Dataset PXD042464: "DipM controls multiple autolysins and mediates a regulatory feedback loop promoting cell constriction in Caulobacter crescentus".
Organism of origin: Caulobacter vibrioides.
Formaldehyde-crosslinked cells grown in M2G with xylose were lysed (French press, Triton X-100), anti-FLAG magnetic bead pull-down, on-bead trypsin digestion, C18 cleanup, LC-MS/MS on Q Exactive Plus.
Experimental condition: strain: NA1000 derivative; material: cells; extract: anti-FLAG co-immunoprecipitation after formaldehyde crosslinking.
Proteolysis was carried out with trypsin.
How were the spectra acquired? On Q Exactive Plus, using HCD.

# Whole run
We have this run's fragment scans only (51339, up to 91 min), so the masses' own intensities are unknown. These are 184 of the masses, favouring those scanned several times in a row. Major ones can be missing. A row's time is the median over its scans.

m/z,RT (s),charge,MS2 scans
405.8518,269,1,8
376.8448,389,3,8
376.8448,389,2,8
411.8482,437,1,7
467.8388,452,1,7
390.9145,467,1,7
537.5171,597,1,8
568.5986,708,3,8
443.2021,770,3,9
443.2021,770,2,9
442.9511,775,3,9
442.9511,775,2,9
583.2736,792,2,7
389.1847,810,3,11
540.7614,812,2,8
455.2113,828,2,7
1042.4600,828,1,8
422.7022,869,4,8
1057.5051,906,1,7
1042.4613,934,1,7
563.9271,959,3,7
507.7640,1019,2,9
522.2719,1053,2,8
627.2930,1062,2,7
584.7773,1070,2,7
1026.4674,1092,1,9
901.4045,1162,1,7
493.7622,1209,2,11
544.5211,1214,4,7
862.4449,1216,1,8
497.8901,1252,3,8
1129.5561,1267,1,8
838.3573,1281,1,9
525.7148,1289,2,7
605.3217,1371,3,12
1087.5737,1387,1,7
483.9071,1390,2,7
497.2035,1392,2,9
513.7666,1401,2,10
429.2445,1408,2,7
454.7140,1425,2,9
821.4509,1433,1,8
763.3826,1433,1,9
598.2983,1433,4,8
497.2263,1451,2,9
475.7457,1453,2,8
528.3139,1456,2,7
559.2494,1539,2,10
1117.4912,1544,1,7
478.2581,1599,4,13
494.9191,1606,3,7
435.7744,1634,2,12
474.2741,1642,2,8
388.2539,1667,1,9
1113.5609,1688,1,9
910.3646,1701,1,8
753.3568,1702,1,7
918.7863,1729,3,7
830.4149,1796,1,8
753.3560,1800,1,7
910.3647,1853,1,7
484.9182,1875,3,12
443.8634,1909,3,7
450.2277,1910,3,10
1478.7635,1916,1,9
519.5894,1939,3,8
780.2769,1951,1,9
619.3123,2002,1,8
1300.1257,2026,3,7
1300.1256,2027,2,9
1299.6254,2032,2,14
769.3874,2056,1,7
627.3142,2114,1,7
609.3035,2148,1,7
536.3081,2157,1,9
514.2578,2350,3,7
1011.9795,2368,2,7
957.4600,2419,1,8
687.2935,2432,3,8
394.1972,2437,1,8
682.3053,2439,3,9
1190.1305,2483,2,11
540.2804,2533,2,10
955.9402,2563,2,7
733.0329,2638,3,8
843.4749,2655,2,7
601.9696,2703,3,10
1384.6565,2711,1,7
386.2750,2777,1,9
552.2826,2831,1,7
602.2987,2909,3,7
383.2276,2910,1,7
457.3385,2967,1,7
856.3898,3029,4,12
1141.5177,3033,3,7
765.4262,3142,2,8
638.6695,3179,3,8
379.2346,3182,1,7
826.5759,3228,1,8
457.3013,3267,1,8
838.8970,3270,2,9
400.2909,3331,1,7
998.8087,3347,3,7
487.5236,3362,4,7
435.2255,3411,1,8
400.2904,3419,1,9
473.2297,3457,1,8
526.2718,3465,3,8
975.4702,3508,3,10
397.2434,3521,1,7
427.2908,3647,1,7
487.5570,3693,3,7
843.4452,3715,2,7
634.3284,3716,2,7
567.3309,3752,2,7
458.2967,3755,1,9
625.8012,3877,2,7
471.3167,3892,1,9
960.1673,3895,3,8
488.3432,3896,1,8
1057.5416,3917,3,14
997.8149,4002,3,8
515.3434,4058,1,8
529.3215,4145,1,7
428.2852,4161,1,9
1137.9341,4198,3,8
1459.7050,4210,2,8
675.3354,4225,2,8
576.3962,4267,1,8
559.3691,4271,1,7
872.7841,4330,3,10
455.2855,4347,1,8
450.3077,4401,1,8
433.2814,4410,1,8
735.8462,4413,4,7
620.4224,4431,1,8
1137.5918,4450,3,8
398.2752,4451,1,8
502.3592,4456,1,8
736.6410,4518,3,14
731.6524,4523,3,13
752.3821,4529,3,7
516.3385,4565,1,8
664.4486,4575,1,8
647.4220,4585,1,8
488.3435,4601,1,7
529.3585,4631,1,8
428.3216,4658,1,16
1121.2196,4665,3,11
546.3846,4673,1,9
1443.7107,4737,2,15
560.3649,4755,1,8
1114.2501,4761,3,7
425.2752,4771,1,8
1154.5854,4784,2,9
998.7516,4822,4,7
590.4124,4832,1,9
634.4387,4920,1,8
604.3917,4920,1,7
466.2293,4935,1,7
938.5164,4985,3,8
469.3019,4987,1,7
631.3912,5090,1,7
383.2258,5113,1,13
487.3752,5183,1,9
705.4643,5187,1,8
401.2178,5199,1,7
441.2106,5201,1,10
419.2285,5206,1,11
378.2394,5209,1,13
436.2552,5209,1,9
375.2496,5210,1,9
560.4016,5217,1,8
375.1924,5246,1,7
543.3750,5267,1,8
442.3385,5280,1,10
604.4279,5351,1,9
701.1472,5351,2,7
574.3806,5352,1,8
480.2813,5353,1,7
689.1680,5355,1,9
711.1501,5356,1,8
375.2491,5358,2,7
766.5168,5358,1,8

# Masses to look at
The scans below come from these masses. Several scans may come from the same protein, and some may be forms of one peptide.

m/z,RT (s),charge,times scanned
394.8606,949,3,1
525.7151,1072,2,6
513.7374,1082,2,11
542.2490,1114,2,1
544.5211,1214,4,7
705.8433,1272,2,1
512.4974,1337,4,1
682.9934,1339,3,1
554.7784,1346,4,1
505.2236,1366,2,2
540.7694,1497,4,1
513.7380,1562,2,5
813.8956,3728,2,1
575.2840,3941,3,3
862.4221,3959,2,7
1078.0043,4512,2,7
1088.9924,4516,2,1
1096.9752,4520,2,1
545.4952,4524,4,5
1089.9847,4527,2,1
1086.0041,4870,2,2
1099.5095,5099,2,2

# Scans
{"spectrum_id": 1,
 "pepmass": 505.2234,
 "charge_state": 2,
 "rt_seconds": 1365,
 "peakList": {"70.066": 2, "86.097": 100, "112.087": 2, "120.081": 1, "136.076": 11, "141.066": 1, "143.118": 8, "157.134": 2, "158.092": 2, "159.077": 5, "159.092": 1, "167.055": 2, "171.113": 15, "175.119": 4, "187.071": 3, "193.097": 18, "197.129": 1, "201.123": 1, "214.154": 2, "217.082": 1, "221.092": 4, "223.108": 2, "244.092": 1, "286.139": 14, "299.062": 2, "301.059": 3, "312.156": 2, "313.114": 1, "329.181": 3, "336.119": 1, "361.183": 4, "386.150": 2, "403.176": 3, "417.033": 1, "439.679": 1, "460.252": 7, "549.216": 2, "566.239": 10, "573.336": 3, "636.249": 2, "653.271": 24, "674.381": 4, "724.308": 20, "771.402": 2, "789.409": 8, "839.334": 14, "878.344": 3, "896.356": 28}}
Proposed peptides:
1. LGDASYN(-nh3)MR 75%
What each peak is: 86.097 (L/I immonium), 112.087 (R-NH3 immonium), 136.076 (Y immonium), 141.066 (internal AS-H2O), 143.118 (a2), 158.092 (y1-NH3), 159.077 (internal AS), 171.113 (b2), 175.119 (y1), 187.071 (internal DA), 244.092 (internal GDA), 286.139 (b3), 386.150 (y3-NH3), 403.176 (y3), 439.679 (y8-H2O++), 549.216 (y4-NH3), 566.239 (y4), 636.249 (y5-NH3), 653.271 (y5), 724.308 (y6), 839.334 (y7), 878.344 (y8-H2O), 896.356 (y8)

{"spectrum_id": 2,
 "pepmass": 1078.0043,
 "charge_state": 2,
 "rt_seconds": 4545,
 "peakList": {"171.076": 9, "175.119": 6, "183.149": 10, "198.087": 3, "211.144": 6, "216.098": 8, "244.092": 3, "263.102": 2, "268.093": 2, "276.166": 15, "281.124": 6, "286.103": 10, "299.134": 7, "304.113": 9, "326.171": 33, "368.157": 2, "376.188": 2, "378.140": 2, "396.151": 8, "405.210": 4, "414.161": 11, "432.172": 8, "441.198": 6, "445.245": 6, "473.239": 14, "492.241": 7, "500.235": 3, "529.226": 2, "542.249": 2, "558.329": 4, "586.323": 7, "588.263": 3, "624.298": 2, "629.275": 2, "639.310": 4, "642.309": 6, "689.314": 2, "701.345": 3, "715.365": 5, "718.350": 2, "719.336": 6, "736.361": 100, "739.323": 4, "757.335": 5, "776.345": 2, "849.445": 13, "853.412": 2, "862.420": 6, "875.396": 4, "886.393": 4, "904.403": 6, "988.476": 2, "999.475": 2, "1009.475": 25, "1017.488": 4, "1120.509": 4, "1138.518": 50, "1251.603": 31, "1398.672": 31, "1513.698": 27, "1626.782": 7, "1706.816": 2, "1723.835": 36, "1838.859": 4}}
Proposed peptides:
1. GASTDPLDFIEC(cam)IPFSETR 99%
What each peak is: 175.119 (y1), 183.149 (internal PL-CO), 198.087 (b3-H2O), 211.144 (internal PL), 216.098 (b3), 263.102 (internal DF), 276.166 (y2), 286.103 (internal STD-H2O), 299.134 (b4-H2O), 304.113 (internal STD), 326.171 (internal DPL), 376.188 (internal LDF), 405.210 (y3), 414.161 (b5-H2O), 432.172 (b5), 441.198 (internal DPLD), 445.245 (internal IPFS), 473.239 (internal PLDF), 492.241 (y4), 529.226 (b6), 586.323 (internal PLDFI), 624.298 (b7-H2O), 639.310 (y5), 642.309 (b7), 715.365 (internal PLDFIE), 718.350 (y6-H2O), 719.336 (y6-NH3), 736.361 (y6), 739.323 (b8-H2O), 757.335 (b8), 849.445 (y7), 853.412 (y14-H2O++), 862.420 (y14++), 886.393 (b9-H2O), 904.403 (b9), 999.475 (b10-H2O), 1009.475 (y8), 1017.488 (b10), 1120.509 (y9-H2O), 1138.518 (y9), 1251.603 (y10), 1398.672 (y11), 1513.698 (y12), 1626.782 (y13), 1706.816 (y14-NH3), 1723.835 (y14), 1838.859 (y15)

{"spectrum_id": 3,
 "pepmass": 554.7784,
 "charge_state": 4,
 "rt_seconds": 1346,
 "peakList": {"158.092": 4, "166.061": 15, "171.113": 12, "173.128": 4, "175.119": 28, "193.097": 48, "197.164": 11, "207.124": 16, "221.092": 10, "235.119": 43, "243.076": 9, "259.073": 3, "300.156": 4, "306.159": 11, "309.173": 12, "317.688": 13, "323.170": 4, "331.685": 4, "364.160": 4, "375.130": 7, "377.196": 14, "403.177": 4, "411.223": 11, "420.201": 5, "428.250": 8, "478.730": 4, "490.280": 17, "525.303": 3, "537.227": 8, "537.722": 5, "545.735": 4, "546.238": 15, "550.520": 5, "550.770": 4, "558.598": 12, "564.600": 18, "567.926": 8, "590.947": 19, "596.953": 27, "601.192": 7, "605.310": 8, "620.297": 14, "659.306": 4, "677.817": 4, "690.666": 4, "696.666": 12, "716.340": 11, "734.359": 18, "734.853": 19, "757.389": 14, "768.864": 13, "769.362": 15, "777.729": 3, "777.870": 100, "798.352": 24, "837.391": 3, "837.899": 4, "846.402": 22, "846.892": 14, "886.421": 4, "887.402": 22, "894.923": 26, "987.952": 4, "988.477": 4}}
Proposed peptides: not identified

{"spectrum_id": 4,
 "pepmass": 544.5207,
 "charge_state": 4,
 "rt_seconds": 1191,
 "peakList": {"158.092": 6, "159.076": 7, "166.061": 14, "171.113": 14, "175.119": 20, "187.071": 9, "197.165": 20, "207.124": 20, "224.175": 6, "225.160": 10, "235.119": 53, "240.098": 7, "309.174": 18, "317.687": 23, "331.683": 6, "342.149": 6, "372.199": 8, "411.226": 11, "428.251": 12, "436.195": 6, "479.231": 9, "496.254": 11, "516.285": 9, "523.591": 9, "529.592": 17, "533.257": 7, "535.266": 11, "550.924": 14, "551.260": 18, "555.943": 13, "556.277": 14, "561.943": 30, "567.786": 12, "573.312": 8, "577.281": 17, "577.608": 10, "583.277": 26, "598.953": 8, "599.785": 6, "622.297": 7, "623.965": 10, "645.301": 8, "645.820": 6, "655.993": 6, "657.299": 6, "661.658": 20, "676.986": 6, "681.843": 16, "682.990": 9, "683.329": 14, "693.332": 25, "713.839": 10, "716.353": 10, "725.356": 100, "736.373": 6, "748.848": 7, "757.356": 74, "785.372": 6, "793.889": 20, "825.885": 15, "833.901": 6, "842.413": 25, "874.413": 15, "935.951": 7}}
Proposed peptides:
1. KLGEPHSIDRLGDASYNM(ox)R 99%
What each peak is: 158.092 (y1-NH3), 175.119 (y1), 224.175 (b2-H2O), 225.160 (b2-NH3), 331.683 (b6++), 372.199 (y3-CH4SO), 411.226 (b4-NH3), 428.251 (b4), 436.195 (y3), 550.924 (y14+++), 551.260 (y14+++ isotope), 567.786 (y10-CH4SO++), 583.277 (y15+++), 599.785 (y10++), 622.297 (y5-CH4SO), 645.301 (y17+++), 657.299 (y11++), 681.843 (y12-CH4SO++), 682.990 (y18+++), 683.329 (y18+++ isotope), 693.332 (y6-CH4SO), 713.839 (y12++), 725.356 (y13-CH4SO++), 748.848 (y13-NH3++), 757.356 (y13++), 793.889 (y14-CH4SO++), 825.885 (y14++), 842.413 (y15-CH4SO++), 874.413 (y15++)

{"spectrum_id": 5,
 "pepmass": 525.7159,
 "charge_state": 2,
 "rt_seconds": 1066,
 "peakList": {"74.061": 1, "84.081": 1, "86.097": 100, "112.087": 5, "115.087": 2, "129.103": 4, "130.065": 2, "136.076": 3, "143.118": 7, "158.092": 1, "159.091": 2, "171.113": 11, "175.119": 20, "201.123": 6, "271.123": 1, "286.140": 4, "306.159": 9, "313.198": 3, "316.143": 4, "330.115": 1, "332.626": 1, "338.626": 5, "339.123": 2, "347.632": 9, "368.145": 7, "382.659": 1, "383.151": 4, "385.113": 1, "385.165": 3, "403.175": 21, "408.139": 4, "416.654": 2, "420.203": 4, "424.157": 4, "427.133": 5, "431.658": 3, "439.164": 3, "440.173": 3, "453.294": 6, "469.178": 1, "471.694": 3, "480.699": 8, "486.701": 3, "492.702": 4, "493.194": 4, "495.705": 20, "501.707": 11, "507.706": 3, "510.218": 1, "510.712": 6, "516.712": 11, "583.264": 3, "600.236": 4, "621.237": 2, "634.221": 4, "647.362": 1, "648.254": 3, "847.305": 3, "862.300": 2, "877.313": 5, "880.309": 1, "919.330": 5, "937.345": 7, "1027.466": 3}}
Proposed peptides: none found

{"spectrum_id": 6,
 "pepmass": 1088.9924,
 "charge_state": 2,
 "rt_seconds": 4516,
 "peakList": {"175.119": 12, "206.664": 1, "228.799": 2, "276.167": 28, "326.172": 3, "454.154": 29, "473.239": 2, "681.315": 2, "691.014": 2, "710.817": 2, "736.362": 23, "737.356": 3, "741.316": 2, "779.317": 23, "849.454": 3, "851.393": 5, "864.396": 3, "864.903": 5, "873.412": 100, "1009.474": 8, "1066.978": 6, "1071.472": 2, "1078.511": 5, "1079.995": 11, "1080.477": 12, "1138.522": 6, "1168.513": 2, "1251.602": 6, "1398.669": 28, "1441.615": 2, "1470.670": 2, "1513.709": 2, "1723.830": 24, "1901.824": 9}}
Against scan 2, this peptide measures about 21.98 Da heavier. Shared peaks include that scan's y6, y7, y8, y9, y10, y11, y12 and y14. Shifted by that mass: scan 2's b5 to 454.154, b8 to 779.317.
Proposed peptides:
1. GASTDPLDFIEC(cam)IPFSETR plus a sodium ion in place of a proton (+21.982 Da), site not determined 90%
What each peak is: 175.119 (y1), 276.167 (y2), 326.172 (internal PLD), 454.154 (b5), 473.239 (internal PLDF), 736.362 (y6), 779.317 (b8), 849.454 (y7), 1009.474 (y8), 1079.995 (prec-H2O++), 1080.477 (prec-NH3++), 1138.522 (y9), 1168.513 (b11), 1251.602 (y10), 1398.669 (y11), 1441.615 (b13), 1513.709 (y12), 1723.830 (y14), 1901.824 (b17)

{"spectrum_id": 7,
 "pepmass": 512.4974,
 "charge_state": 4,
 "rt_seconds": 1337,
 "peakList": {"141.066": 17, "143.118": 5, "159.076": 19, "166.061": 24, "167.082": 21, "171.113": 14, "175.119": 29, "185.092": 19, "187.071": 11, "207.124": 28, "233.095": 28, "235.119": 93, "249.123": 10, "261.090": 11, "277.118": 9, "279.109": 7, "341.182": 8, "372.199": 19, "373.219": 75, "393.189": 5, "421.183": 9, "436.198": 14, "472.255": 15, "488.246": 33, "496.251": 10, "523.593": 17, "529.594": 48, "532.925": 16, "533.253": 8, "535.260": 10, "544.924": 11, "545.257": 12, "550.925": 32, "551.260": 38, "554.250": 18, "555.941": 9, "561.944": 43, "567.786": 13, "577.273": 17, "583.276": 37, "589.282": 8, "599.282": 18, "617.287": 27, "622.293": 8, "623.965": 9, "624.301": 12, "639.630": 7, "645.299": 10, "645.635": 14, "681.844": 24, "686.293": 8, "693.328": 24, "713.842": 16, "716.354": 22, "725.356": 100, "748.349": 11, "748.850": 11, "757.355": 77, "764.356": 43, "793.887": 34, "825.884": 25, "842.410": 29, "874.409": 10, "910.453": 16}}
Against scan 4, the neutral mass is about 128.09 Da lighter. Shared peaks include that scan's y3, y12++, y13++, y14++, y14+++, y15++, y15+++ and y17+++.
Proposed peptides:
1. LGEPHSIDRLGDASYNM(ox)R 99%
What each peak is: 143.118 (a2), 171.113 (b2), 175.119 (y1), 372.199 (y3-CH4SO), 421.183 (internal GEPH), 436.198 (y3), 472.255 (internal SIDR), 535.260 (y4-CH4SO), 550.925 (y14+++), 551.260 (y14+++ isotope), 583.276 (y15+++), 622.293 (y5-CH4SO), 645.299 (y17+++), 645.635 (y17+++ isotope), 681.844 (y12-CH4SO++), 686.293 (y5), 693.328 (y6-CH4SO), 713.842 (y12++), 716.354 (b14-NH3++), 725.356 (y13-CH4SO++), 748.349 (y13-H2O++), 748.850 (y13-NH3++), 757.355 (y13++), 793.887 (y14-CH4SO++), 825.884 (y14++), 842.410 (y15-CH4SO++), 874.409 (y15++)

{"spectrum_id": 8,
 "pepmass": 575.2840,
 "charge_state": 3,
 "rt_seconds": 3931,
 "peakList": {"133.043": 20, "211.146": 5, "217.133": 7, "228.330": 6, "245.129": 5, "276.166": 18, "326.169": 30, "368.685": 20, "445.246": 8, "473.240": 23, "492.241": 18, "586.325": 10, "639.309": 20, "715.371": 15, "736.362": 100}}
Against scan 2, the neutral mass is about 431.16 Da lighter. Shared peaks include scan 2's y2, y4, y5 and y6. Shifted by that mass: that scan's b7 to 211.146 (b2 here), b8 to 326.169 (b3 here), b9 to 473.240 (b4 here), b10 to 586.325 (b5 here).
Proposed peptides:
1. PLDFIEC(cam)IPFSETR 99%
What each peak is: 133.043 (C(cam) immonium), 211.146 (b2), 217.133 (internal PF-CO), 245.129 (internal PF), 276.166 (y2), 326.169 (b3), 368.685 (y6++), 445.246 (a4), 473.240 (b4), 492.241 (y4), 586.325 (b5), 639.309 (y5), 715.371 (b6), 736.362 (y6)

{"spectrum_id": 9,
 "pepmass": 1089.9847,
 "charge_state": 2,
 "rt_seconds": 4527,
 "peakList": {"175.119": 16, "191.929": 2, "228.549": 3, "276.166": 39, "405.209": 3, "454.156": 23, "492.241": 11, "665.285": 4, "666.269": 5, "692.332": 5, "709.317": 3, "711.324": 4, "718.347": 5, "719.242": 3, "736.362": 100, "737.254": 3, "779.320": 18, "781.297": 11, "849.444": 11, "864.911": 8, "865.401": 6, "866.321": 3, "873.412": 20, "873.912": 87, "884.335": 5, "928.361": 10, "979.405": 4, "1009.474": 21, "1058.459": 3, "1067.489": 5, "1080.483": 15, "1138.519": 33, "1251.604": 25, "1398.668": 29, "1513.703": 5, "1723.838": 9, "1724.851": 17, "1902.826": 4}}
Against scan 2, this peptide measures about 23.96 Da heavier. Recurring here: scan 2's y6, y7, y8, y9, y10, y11, y12 and y14. Moved by the same mass: that scan's b7 to 666.269, b8 to 781.297, b9 to 928.361.
Proposed peptides:
1. GASTDPLDFIEC(cam)IPFSETR plus an aluminium ion in place of three protons (+23.958 Da), site not determined 90%
What each peak is: 175.119 (y1), 276.166 (y2), 405.209 (y3), 492.241 (y4), 666.269 (b7), 718.347 (y6-H2O), 736.362 (y6), 781.297 (b8), 849.444 (y7), 928.361 (b9), 1009.474 (y8), 1138.519 (y9), 1251.604 (y10), 1398.668 (y11), 1513.703 (y12), 1723.838 (y14), 1724.851 (y14 isotope)

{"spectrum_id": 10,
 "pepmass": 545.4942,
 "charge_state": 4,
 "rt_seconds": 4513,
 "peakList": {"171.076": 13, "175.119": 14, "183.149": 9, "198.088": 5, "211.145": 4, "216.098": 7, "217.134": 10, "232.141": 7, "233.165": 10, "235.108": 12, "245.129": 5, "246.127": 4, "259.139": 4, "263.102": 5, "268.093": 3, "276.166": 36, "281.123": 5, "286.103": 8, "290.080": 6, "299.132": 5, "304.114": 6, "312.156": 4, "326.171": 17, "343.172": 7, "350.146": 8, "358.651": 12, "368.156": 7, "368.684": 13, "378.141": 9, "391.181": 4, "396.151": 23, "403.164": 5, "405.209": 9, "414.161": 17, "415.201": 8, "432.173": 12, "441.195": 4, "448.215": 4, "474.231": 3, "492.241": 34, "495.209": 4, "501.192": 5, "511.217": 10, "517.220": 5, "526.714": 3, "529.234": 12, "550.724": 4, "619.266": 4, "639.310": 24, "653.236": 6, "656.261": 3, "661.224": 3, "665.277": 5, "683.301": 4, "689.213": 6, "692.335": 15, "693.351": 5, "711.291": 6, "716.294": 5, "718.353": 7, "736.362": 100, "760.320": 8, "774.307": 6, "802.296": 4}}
Same neutral mass as scan 9, at another charge and at about the same time. A modification may sit on another residue here, which would move the fragments between the two sites. The peaks in common include scan 9's y1, y2, y3, y4 and y6.
Proposed peptides:
1. GASTDPLDFIEC(cam)IPFSETR with an aluminium ion in place of three protons (+23.958 Da); the site is not settled 90%
What each peak is: 175.119 (y1), 183.149 (internal PL-CO), 198.088 (b3-H2O), 211.145 (internal PL), 216.098 (b3), 217.134 (internal PF-CO), 235.108 (internal FS), 245.129 (internal PF), 259.139 (y2-NH3), 263.102 (internal DF), 276.166 (y2), 286.103 (internal STD-H2O), 299.132 (b4-H2O), 304.114 (internal STD), 326.171 (internal DPL), 368.684 (y6++), 405.209 (y3), 414.161 (b5-H2O), 432.173 (b5), 441.195 (internal DPLD), 474.231 (y4-H2O), 492.241 (y4), 511.217 (b6-H2O), 639.310 (y5), 718.353 (y6-H2O), 736.362 (y6), 760.320 (y12-H2O++)

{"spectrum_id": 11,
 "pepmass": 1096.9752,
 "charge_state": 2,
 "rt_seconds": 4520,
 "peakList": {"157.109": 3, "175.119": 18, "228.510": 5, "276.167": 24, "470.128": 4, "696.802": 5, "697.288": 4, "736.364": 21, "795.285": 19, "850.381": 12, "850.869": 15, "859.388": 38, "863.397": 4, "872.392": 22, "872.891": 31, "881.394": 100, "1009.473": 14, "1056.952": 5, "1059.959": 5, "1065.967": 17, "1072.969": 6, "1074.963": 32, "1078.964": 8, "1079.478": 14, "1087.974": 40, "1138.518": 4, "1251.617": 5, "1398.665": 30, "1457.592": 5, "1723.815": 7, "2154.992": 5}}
Proposed peptides:
1. GASTDPLDFIEC(cam)IPFSETR plus a calcium ion in place of two protons (+37.947 Da), site not determined 40%
What each peak is: 157.109 (y1-H2O), 175.119 (y1), 276.167 (y2), 470.128 (b5), 736.364 (y6), 795.285 (b8), 1009.473 (y8), 1059.959 (y18-NH3++), 1087.974 (prec-H2O++), 1138.518 (y9), 1251.617 (y10), 1398.665 (y11), 1457.592 (b13), 1723.815 (y14)

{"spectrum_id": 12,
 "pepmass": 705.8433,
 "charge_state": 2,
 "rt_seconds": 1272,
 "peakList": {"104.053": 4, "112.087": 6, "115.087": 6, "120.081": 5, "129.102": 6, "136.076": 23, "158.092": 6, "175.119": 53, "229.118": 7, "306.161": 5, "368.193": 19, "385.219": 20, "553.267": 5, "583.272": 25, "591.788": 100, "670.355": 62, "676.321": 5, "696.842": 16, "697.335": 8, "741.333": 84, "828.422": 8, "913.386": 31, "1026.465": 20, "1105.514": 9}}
Proposed peptides:
1. IDRLGDASYNMR 99%
What each peak is: 104.053 (M immonium), 112.087 (R-NH3 immonium), 136.076 (Y immonium), 158.092 (y1-NH3), 175.119 (y1), 229.118 (b2), 306.161 (y2), 368.193 (b3-NH3), 385.219 (b3), 553.267 (b10++), 583.272 (y4), 591.788 (y10++), 670.355 (b6), 696.842 (prec-H2O++), 697.335 (prec-NH3++), 741.333 (y6), 828.422 (b8), 913.386 (y8), 1026.465 (y9), 1105.514 (b10)

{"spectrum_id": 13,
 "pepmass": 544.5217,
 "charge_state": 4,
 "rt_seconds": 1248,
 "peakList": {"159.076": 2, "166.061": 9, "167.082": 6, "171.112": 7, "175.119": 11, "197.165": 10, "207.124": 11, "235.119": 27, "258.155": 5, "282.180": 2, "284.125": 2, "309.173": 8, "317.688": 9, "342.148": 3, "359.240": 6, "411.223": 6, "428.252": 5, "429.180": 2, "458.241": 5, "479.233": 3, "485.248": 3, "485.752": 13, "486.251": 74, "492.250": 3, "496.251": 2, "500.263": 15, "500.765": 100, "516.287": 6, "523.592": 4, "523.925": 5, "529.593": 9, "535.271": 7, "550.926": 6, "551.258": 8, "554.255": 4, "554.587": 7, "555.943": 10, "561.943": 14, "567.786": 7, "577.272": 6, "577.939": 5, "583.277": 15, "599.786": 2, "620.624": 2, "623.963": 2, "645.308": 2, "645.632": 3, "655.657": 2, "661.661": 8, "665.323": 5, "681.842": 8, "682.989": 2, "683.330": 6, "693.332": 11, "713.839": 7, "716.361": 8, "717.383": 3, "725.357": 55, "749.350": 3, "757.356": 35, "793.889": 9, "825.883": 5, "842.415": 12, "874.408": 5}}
Same precursor as scan 4. Recurring here: that scan's y10++, y12++, y13++, y14++, y14+++, y15++, y15+++ and y18+++.
Proposed peptides:
1. KLGEPHSIDRLGDASYNM(ox)R 90%
What each peak is: 175.119 (y1), 258.155 (y2-CH4SO), 282.180 (b3-NH3), 411.223 (b4-NH3), 428.252 (b4), 550.926 (y14+++), 551.258 (y14+++ isotope), 567.786 (y10-CH4SO++), 583.277 (y15+++), 599.786 (y10++), 681.842 (y12-CH4SO++), 682.989 (y18+++), 693.332 (y6-CH4SO), 713.839 (y12++), 725.357 (y13-CH4SO++), 757.356 (y13++), 793.889 (y14-CH4SO++), 825.883 (y14++), 842.415 (y15-CH4SO++), 874.408 (y15++)

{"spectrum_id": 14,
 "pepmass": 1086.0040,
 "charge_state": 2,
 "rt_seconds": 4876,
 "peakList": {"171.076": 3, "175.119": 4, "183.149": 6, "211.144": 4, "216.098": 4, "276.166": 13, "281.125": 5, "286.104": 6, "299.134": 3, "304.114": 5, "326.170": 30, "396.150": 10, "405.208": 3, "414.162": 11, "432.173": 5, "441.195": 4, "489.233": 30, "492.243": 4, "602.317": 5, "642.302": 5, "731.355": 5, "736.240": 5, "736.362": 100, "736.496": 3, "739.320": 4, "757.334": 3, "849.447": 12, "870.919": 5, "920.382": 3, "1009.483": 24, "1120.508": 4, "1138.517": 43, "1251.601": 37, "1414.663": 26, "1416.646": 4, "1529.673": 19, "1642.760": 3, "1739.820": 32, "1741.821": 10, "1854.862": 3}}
Proposed peptides: none found

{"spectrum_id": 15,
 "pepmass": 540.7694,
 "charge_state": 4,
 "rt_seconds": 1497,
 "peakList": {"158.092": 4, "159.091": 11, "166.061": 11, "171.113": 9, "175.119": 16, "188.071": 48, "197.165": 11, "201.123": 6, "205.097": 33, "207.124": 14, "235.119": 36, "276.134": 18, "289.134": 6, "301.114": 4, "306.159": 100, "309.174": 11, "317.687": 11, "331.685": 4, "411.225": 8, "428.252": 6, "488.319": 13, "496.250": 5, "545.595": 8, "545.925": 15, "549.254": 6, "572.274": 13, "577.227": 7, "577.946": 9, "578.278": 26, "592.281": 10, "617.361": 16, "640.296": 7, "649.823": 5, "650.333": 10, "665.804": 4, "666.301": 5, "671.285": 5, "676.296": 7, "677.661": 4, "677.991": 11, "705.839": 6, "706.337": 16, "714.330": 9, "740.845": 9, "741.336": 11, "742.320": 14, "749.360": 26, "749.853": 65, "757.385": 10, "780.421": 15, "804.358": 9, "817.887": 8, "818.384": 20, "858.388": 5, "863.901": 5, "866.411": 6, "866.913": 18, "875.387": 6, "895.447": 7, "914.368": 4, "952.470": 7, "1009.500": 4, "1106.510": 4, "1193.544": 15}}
Relative to scan 4, the neutral mass is about 15.01 Da lighter. The peaks in common include scan 4's b4, b6++ and y1. Moved by the same mass, divided by the ion's charge: scan 4's y10++ to 592.281, y12++ to 706.337, y13++ to 749.853, y14++ to 818.384, y14+++ to 545.925.
Proposed peptides:
1. KLGEPHSIDRLGDASYN(deam)MR 99%
What each peak is: 158.092 (y1-NH3), 171.113 (internal LG), 175.119 (y1), 201.123 (internal SI), 207.124 (internal PH-CO), 235.119 (internal PH), 289.134 (y2-NH3), 306.159 (y2), 331.685 (b6++), 411.225 (b4-NH3), 428.252 (b4), 545.925 (y14+++), 578.278 (y15+++), 592.281 (y10++), 640.296 (y17+++), 671.285 (y5), 677.991 (y18+++), 706.337 (y12++), 740.845 (y13-H2O++), 741.336 (y13-NH3++), 742.320 (y6), 749.853 (y13++), 818.384 (y14++), 858.388 (y15-NH3++), 866.913 (y15++), 914.368 (y8)

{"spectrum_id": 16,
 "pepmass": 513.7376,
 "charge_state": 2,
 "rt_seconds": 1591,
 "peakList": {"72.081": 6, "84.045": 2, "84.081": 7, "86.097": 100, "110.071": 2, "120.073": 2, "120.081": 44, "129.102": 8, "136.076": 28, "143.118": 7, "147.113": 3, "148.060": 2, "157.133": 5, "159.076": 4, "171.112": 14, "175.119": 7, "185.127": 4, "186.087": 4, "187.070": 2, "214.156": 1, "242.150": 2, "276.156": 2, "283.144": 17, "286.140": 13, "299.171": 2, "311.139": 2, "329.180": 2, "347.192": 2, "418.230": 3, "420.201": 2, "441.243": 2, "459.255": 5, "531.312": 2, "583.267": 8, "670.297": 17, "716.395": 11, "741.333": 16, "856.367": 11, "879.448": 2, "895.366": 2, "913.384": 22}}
Against scan 12, this peptide measures about 384.21 Da lighter. Recurring here: that scan's y1, y4, y6 and y8. Moved by the same mass: that scan's b6 to 286.140 (b3 here).
Proposed peptides:
1. LGDASYNMR 99%
What each peak is: 86.097 (L/I immonium), 136.076 (Y immonium), 143.118 (a2), 159.076 (internal AS), 171.112 (b2), 175.119 (y1), 187.070 (internal DA), 286.140 (b3), 420.201 (y3), 583.267 (y4), 670.297 (y5), 741.333 (y6), 856.367 (y7), 895.366 (y8-H2O), 913.384 (y8)

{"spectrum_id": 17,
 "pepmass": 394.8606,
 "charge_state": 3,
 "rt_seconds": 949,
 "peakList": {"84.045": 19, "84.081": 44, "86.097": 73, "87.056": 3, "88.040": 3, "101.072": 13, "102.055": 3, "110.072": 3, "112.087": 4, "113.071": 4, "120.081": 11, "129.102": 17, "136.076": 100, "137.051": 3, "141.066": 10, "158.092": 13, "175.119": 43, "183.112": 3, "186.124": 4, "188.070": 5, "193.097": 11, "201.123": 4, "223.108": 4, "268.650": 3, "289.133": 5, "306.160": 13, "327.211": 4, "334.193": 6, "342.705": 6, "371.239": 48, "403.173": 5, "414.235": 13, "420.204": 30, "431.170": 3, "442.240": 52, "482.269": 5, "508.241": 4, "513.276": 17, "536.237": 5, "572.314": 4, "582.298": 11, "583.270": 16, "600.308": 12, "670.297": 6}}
Against scan 16, this peptide measures about 156.10 Da heavier. Shared peaks include that scan's y1, y3, y4 and y5. Moved by the same mass: scan 16's b2 to 327.211 (b3 here), b3 to 442.240 (b4 here).
Proposed peptides:
1. RLGDASYNMR 99%
What each peak is: 86.097 (L/I immonium), 87.056 (N immonium), 88.040 (D immonium), 112.087 (R-NH3 immonium), 136.076 (Y immonium), 158.092 (y1-NH3), 175.119 (y1), 289.133 (y2-NH3), 306.160 (y2), 327.211 (b3), 403.173 (y3-NH3), 420.204 (y3), 442.240 (b4), 513.276 (b5), 572.314 (a6), 582.298 (b6-H2O), 583.270 (y4), 600.308 (b6), 670.297 (y5)

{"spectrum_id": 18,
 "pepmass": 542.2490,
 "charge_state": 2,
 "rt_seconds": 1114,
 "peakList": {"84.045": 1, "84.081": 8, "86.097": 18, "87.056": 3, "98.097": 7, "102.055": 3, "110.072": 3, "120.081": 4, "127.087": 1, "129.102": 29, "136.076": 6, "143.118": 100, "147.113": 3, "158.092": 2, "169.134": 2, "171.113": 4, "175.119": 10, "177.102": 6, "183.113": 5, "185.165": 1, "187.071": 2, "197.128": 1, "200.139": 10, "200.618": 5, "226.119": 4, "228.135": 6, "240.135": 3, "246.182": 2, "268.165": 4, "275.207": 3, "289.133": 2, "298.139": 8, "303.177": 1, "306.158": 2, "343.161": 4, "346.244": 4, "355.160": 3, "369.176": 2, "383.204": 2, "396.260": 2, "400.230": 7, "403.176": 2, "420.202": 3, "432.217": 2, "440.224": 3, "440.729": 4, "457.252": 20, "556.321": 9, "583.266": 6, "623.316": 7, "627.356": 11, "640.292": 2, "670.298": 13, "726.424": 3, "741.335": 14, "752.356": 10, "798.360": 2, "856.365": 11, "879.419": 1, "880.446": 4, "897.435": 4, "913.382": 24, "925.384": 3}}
Against scan 16, the neutral mass is about 57.02 Da heavier. The peaks in common include scan 16's y1, y3, y4, y5, y6, y7 and y8. Shifted by that mass: scan 16's b2 to 228.135, b3 to 343.161.
Proposed peptides:
1. (cam)-LGDASYNMR 85%
What each peak is: 86.097 (L/I immonium), 87.056 (N immonium), 136.076 (Y immonium), 143.118 (a1), 158.092 (y1-NH3), 171.113 (b1), 175.119 (y1), 187.071 (internal DA), 200.139 (a2), 228.135 (b2), 289.133 (y2-NH3), 306.158 (y2), 343.161 (b3), 403.176 (y3-NH3), 420.202 (y3), 583.266 (y4), 670.298 (y5), 741.335 (y6), 856.365 (y7), 913.382 (y8)

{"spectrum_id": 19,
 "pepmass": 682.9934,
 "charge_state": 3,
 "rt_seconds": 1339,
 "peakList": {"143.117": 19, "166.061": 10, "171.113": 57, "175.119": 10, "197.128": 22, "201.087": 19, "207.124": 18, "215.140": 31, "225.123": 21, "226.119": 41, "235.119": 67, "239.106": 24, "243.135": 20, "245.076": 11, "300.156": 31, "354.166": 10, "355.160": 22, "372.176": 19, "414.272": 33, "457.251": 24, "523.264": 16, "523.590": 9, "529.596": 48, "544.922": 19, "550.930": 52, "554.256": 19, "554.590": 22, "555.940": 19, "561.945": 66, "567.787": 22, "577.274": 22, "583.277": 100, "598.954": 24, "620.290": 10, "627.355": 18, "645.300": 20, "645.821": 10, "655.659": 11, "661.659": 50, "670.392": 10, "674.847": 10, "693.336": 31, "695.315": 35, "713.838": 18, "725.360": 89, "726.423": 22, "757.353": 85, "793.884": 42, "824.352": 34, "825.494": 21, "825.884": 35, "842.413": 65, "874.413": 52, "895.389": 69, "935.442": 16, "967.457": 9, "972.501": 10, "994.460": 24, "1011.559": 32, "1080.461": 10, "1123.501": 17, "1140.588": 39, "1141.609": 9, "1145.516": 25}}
Same neutral mass as scan 7, in a different charge state and at about the same time. The peaks in common include that scan's b2, y1, y12++, y13++, y14++, y15++, y15+++ and y17+++.
Proposed peptides:
1. LGEPHSIDRLGDASYNM(ox)R 90%
What each peak is: 143.117 (a2), 171.113 (b2), 175.119 (y1), 300.156 (b3), 583.277 (y15+++), 645.300 (y17+++), 645.821 (b12++), 661.659 (prec-CH4SO+++), 693.336 (y6-CH4SO), 713.838 (y12++), 725.360 (y13-CH4SO++), 757.353 (y13++), 793.884 (y14-CH4SO++), 825.884 (y14++), 842.413 (y15-CH4SO++), 874.413 (y15++), 935.442 (y17-CH4SO++), 967.457 (y17++)

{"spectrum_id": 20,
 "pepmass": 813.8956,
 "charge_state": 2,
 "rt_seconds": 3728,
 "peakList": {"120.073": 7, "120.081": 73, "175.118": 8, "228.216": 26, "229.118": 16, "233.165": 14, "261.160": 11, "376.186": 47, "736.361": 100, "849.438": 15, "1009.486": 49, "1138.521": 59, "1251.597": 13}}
Against scan 8, this peptide measures about 97.05 Da lighter. Recurring here: that scan's y6. Shifted by that mass: that scan's b3 to 229.118 (b2 here), b4 to 376.186 (b3 here).
Proposed peptides:
1. LDFIEC(cam)IPFSETR 99%
What each peak is: 120.081 (F immonium), 175.118 (y1), 229.118 (b2), 233.165 (internal FI-CO), 261.160 (internal FI), 376.186 (b3), 736.361 (y6), 849.438 (y7), 1009.486 (y8), 1138.521 (y9), 1251.597 (y10)

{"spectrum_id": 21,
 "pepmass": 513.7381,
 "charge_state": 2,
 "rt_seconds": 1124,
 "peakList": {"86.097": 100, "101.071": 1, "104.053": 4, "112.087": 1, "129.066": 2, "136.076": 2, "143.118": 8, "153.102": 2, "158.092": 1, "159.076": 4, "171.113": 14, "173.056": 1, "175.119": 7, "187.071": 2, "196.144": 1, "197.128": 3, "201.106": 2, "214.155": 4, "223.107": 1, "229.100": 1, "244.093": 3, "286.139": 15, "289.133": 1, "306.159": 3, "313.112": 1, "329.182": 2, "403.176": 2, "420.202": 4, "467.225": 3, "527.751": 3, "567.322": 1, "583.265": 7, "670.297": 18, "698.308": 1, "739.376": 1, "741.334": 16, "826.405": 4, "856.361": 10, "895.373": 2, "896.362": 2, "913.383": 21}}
Same precursor as scan 16, but 8 min earlier. Recurring here: that scan's b3, y1, y3, y4, y5, y6, y7 and y8.
Proposed peptides:
1. LGDASYNMR 99%
What each peak is: 86.097 (L/I immonium), 104.053 (M immonium), 112.087 (R-NH3 immonium), 136.076 (Y immonium), 143.118 (a2), 153.102 (b2-H2O), 158.092 (y1-NH3), 159.076 (internal AS), 171.113 (b2), 173.056 (internal GD), 175.119 (y1), 187.071 (internal DA), 244.093 (internal GDA), 286.139 (b3), 289.133 (y2-NH3), 306.159 (y2), 403.176 (y3-NH3), 420.202 (y3), 583.265 (y4), 670.297 (y5), 741.334 (y6), 856.361 (y7), 895.373 (y8-H2O), 896.362 (y8-NH3), 913.383 (y8)

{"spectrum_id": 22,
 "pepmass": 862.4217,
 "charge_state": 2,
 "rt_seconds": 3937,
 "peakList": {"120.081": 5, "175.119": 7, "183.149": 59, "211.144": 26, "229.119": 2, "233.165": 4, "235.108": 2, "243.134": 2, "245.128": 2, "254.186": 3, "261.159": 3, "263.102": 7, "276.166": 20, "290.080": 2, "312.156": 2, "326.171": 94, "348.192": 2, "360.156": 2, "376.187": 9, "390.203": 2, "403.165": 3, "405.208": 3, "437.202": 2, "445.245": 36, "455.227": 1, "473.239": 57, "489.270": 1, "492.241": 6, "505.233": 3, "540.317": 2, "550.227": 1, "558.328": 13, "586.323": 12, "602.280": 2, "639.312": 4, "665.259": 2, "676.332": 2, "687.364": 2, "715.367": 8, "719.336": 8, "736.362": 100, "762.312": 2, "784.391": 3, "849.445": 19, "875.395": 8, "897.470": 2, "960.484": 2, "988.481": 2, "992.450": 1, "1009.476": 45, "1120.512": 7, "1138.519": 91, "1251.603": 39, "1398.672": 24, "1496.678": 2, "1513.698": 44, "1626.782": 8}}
The same neutral mass as scan 8, at another charge and at about the same time. Shared peaks include that scan's b3, b4, b5, b6, y2, y4, y5 and y6.
Proposed peptides:
1. PLDFIEC(cam)IPFSETR 99%
What each peak is: 120.081 (F immonium), 175.119 (y1), 183.149 (a2), 211.144 (b2), 229.119 (internal LD), 233.165 (internal FI-CO), 235.108 (internal FS), 243.134 (internal IE), 245.128 (internal PF), 261.159 (internal FI), 263.102 (internal DF), 276.166 (y2), 290.080 (internal EC(cam)), 326.171 (b3), 376.187 (internal LDF), 390.203 (internal FIE), 403.165 (internal IEC(cam)), 405.208 (y3), 445.245 (a4), 455.227 (b4-H2O), 473.239 (b4), 489.270 (internal LDFI), 492.241 (y4), 505.233 (internal DFIE), 558.328 (a5), 586.323 (b5), 639.312 (y5), 715.367 (b6), 719.336 (y6-NH3), 736.362 (y6), 849.445 (y7), 875.395 (b7), 960.484 (a8), 988.481 (b8), 992.450 (y8-NH3), 1009.476 (y8), 1120.512 (y9-H2O), 1138.519 (y9), 1251.603 (y10), 1398.672 (y11), 1496.678 (y12-NH3), 1513.698 (y12), 1626.782 (y13)

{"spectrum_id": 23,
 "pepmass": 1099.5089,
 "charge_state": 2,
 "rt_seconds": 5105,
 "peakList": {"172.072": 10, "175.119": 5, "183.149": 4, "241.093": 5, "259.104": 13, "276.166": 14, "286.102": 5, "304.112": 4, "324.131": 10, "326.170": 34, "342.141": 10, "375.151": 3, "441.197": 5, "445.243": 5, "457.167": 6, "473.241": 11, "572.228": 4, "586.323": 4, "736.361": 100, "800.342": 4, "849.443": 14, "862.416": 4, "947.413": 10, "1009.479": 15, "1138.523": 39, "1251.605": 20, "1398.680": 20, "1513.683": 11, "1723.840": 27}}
Compared with scan 2, this peptide measures about 43.01 Da heavier. The peaks in common include scan 2's y7, y8, y9, y10, y11, y12, y14 and y14++. Moved by the same mass: scan 2's b3 to 259.104, b6 to 572.228, b8 to 800.342, b9 to 947.413.
Proposed peptides:
1. (carb)-GASTDPLDFIEC(cam)IPFSETR 85%
What each peak is: 172.072 (b2), 175.119 (y1), 241.093 (b3-H2O), 259.104 (b3), 276.166 (y2), 286.102 (internal STD-H2O), 304.112 (internal STD), 326.170 (internal DPL), 342.141 (b4-H2O), 375.151 (internal ASTD), 441.197 (internal DPLD), 445.243 (internal IPFS), 457.167 (b5-H2O), 473.241 (internal PLDF), 572.228 (b6), 586.323 (internal PLDFI), 736.361 (y6), 800.342 (b8), 849.443 (y7), 862.416 (y14++), 947.413 (b9), 1009.479 (y8), 1138.523 (y9), 1251.605 (y10), 1398.680 (y11), 1513.683 (y12), 1723.840 (y14)

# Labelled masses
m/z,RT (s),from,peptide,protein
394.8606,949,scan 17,RLGDASYNMR,sdpA
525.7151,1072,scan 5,not assigned,-
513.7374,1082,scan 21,LGDASYNMR,sdpA
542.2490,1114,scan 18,(cam)-LGDASYNMR,sdpA
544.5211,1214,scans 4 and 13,KLGEPHSIDRLGDASYNM(ox)R,sdpA
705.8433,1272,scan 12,IDRLGDASYNMR,sdpA
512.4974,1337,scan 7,LGEPHSIDRLGDASYNM(ox)R,sdpA
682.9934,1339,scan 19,LGEPHSIDRLGDASYNM(ox)R,sdpA
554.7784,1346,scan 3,not assigned,-
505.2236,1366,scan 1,LGDASYN(-nh3)MR (uncertain),"sdpA, if the peptide is right"
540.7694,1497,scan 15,KLGEPHSIDRLGDASYN(deam)MR,sdpA
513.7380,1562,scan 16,LGDASYNMR,sdpA
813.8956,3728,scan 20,LDFIEC(cam)IPFSETR,sdpA
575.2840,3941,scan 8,PLDFIEC(cam)IPFSETR,sdpA
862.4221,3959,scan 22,PLDFIEC(cam)IPFSETR,sdpA
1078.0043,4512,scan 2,GASTDPLDFIEC(cam)IPFSETR,sdpA
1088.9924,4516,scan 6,GASTDPLDFIEC(cam)IPFSETR with a sodium ion in place of a proton (+21.982 Da) (unlocalised),sdpA
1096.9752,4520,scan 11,"GASTDPLDFIEC(cam)IPFSETR, carrying a calcium ion in place of two protons (+37.947 Da) at an undetermined site (only a guess)","sdpA, if the peptide is right"
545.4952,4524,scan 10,"GASTDPLDFIEC(cam)IPFSETR plus an aluminium ion in place of three protons (+23.958 Da), site not determined",sdpA
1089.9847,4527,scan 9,"GASTDPLDFIEC(cam)IPFSETR plus an aluminium ion in place of three protons (+23.958 Da), site not determined",sdpA
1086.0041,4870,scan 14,not assigned,-
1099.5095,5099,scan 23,(carb)-GASTDPLDFIEC(cam)IPFSETR,sdpA

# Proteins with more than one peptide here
- Scans 2, 4, 6, 7, 8, 9, 10, 12, 13, 15, 16, 17, 18, 19, 20, 21, 22 and 23: 8 peptides of Soluble lytic murein transglycosylase SdpA (sdpA, A0A0H3C7P1). These scans cover residues 569-587 and 630-648 of its 699 residues. Scans 1 and 11 may belong here too.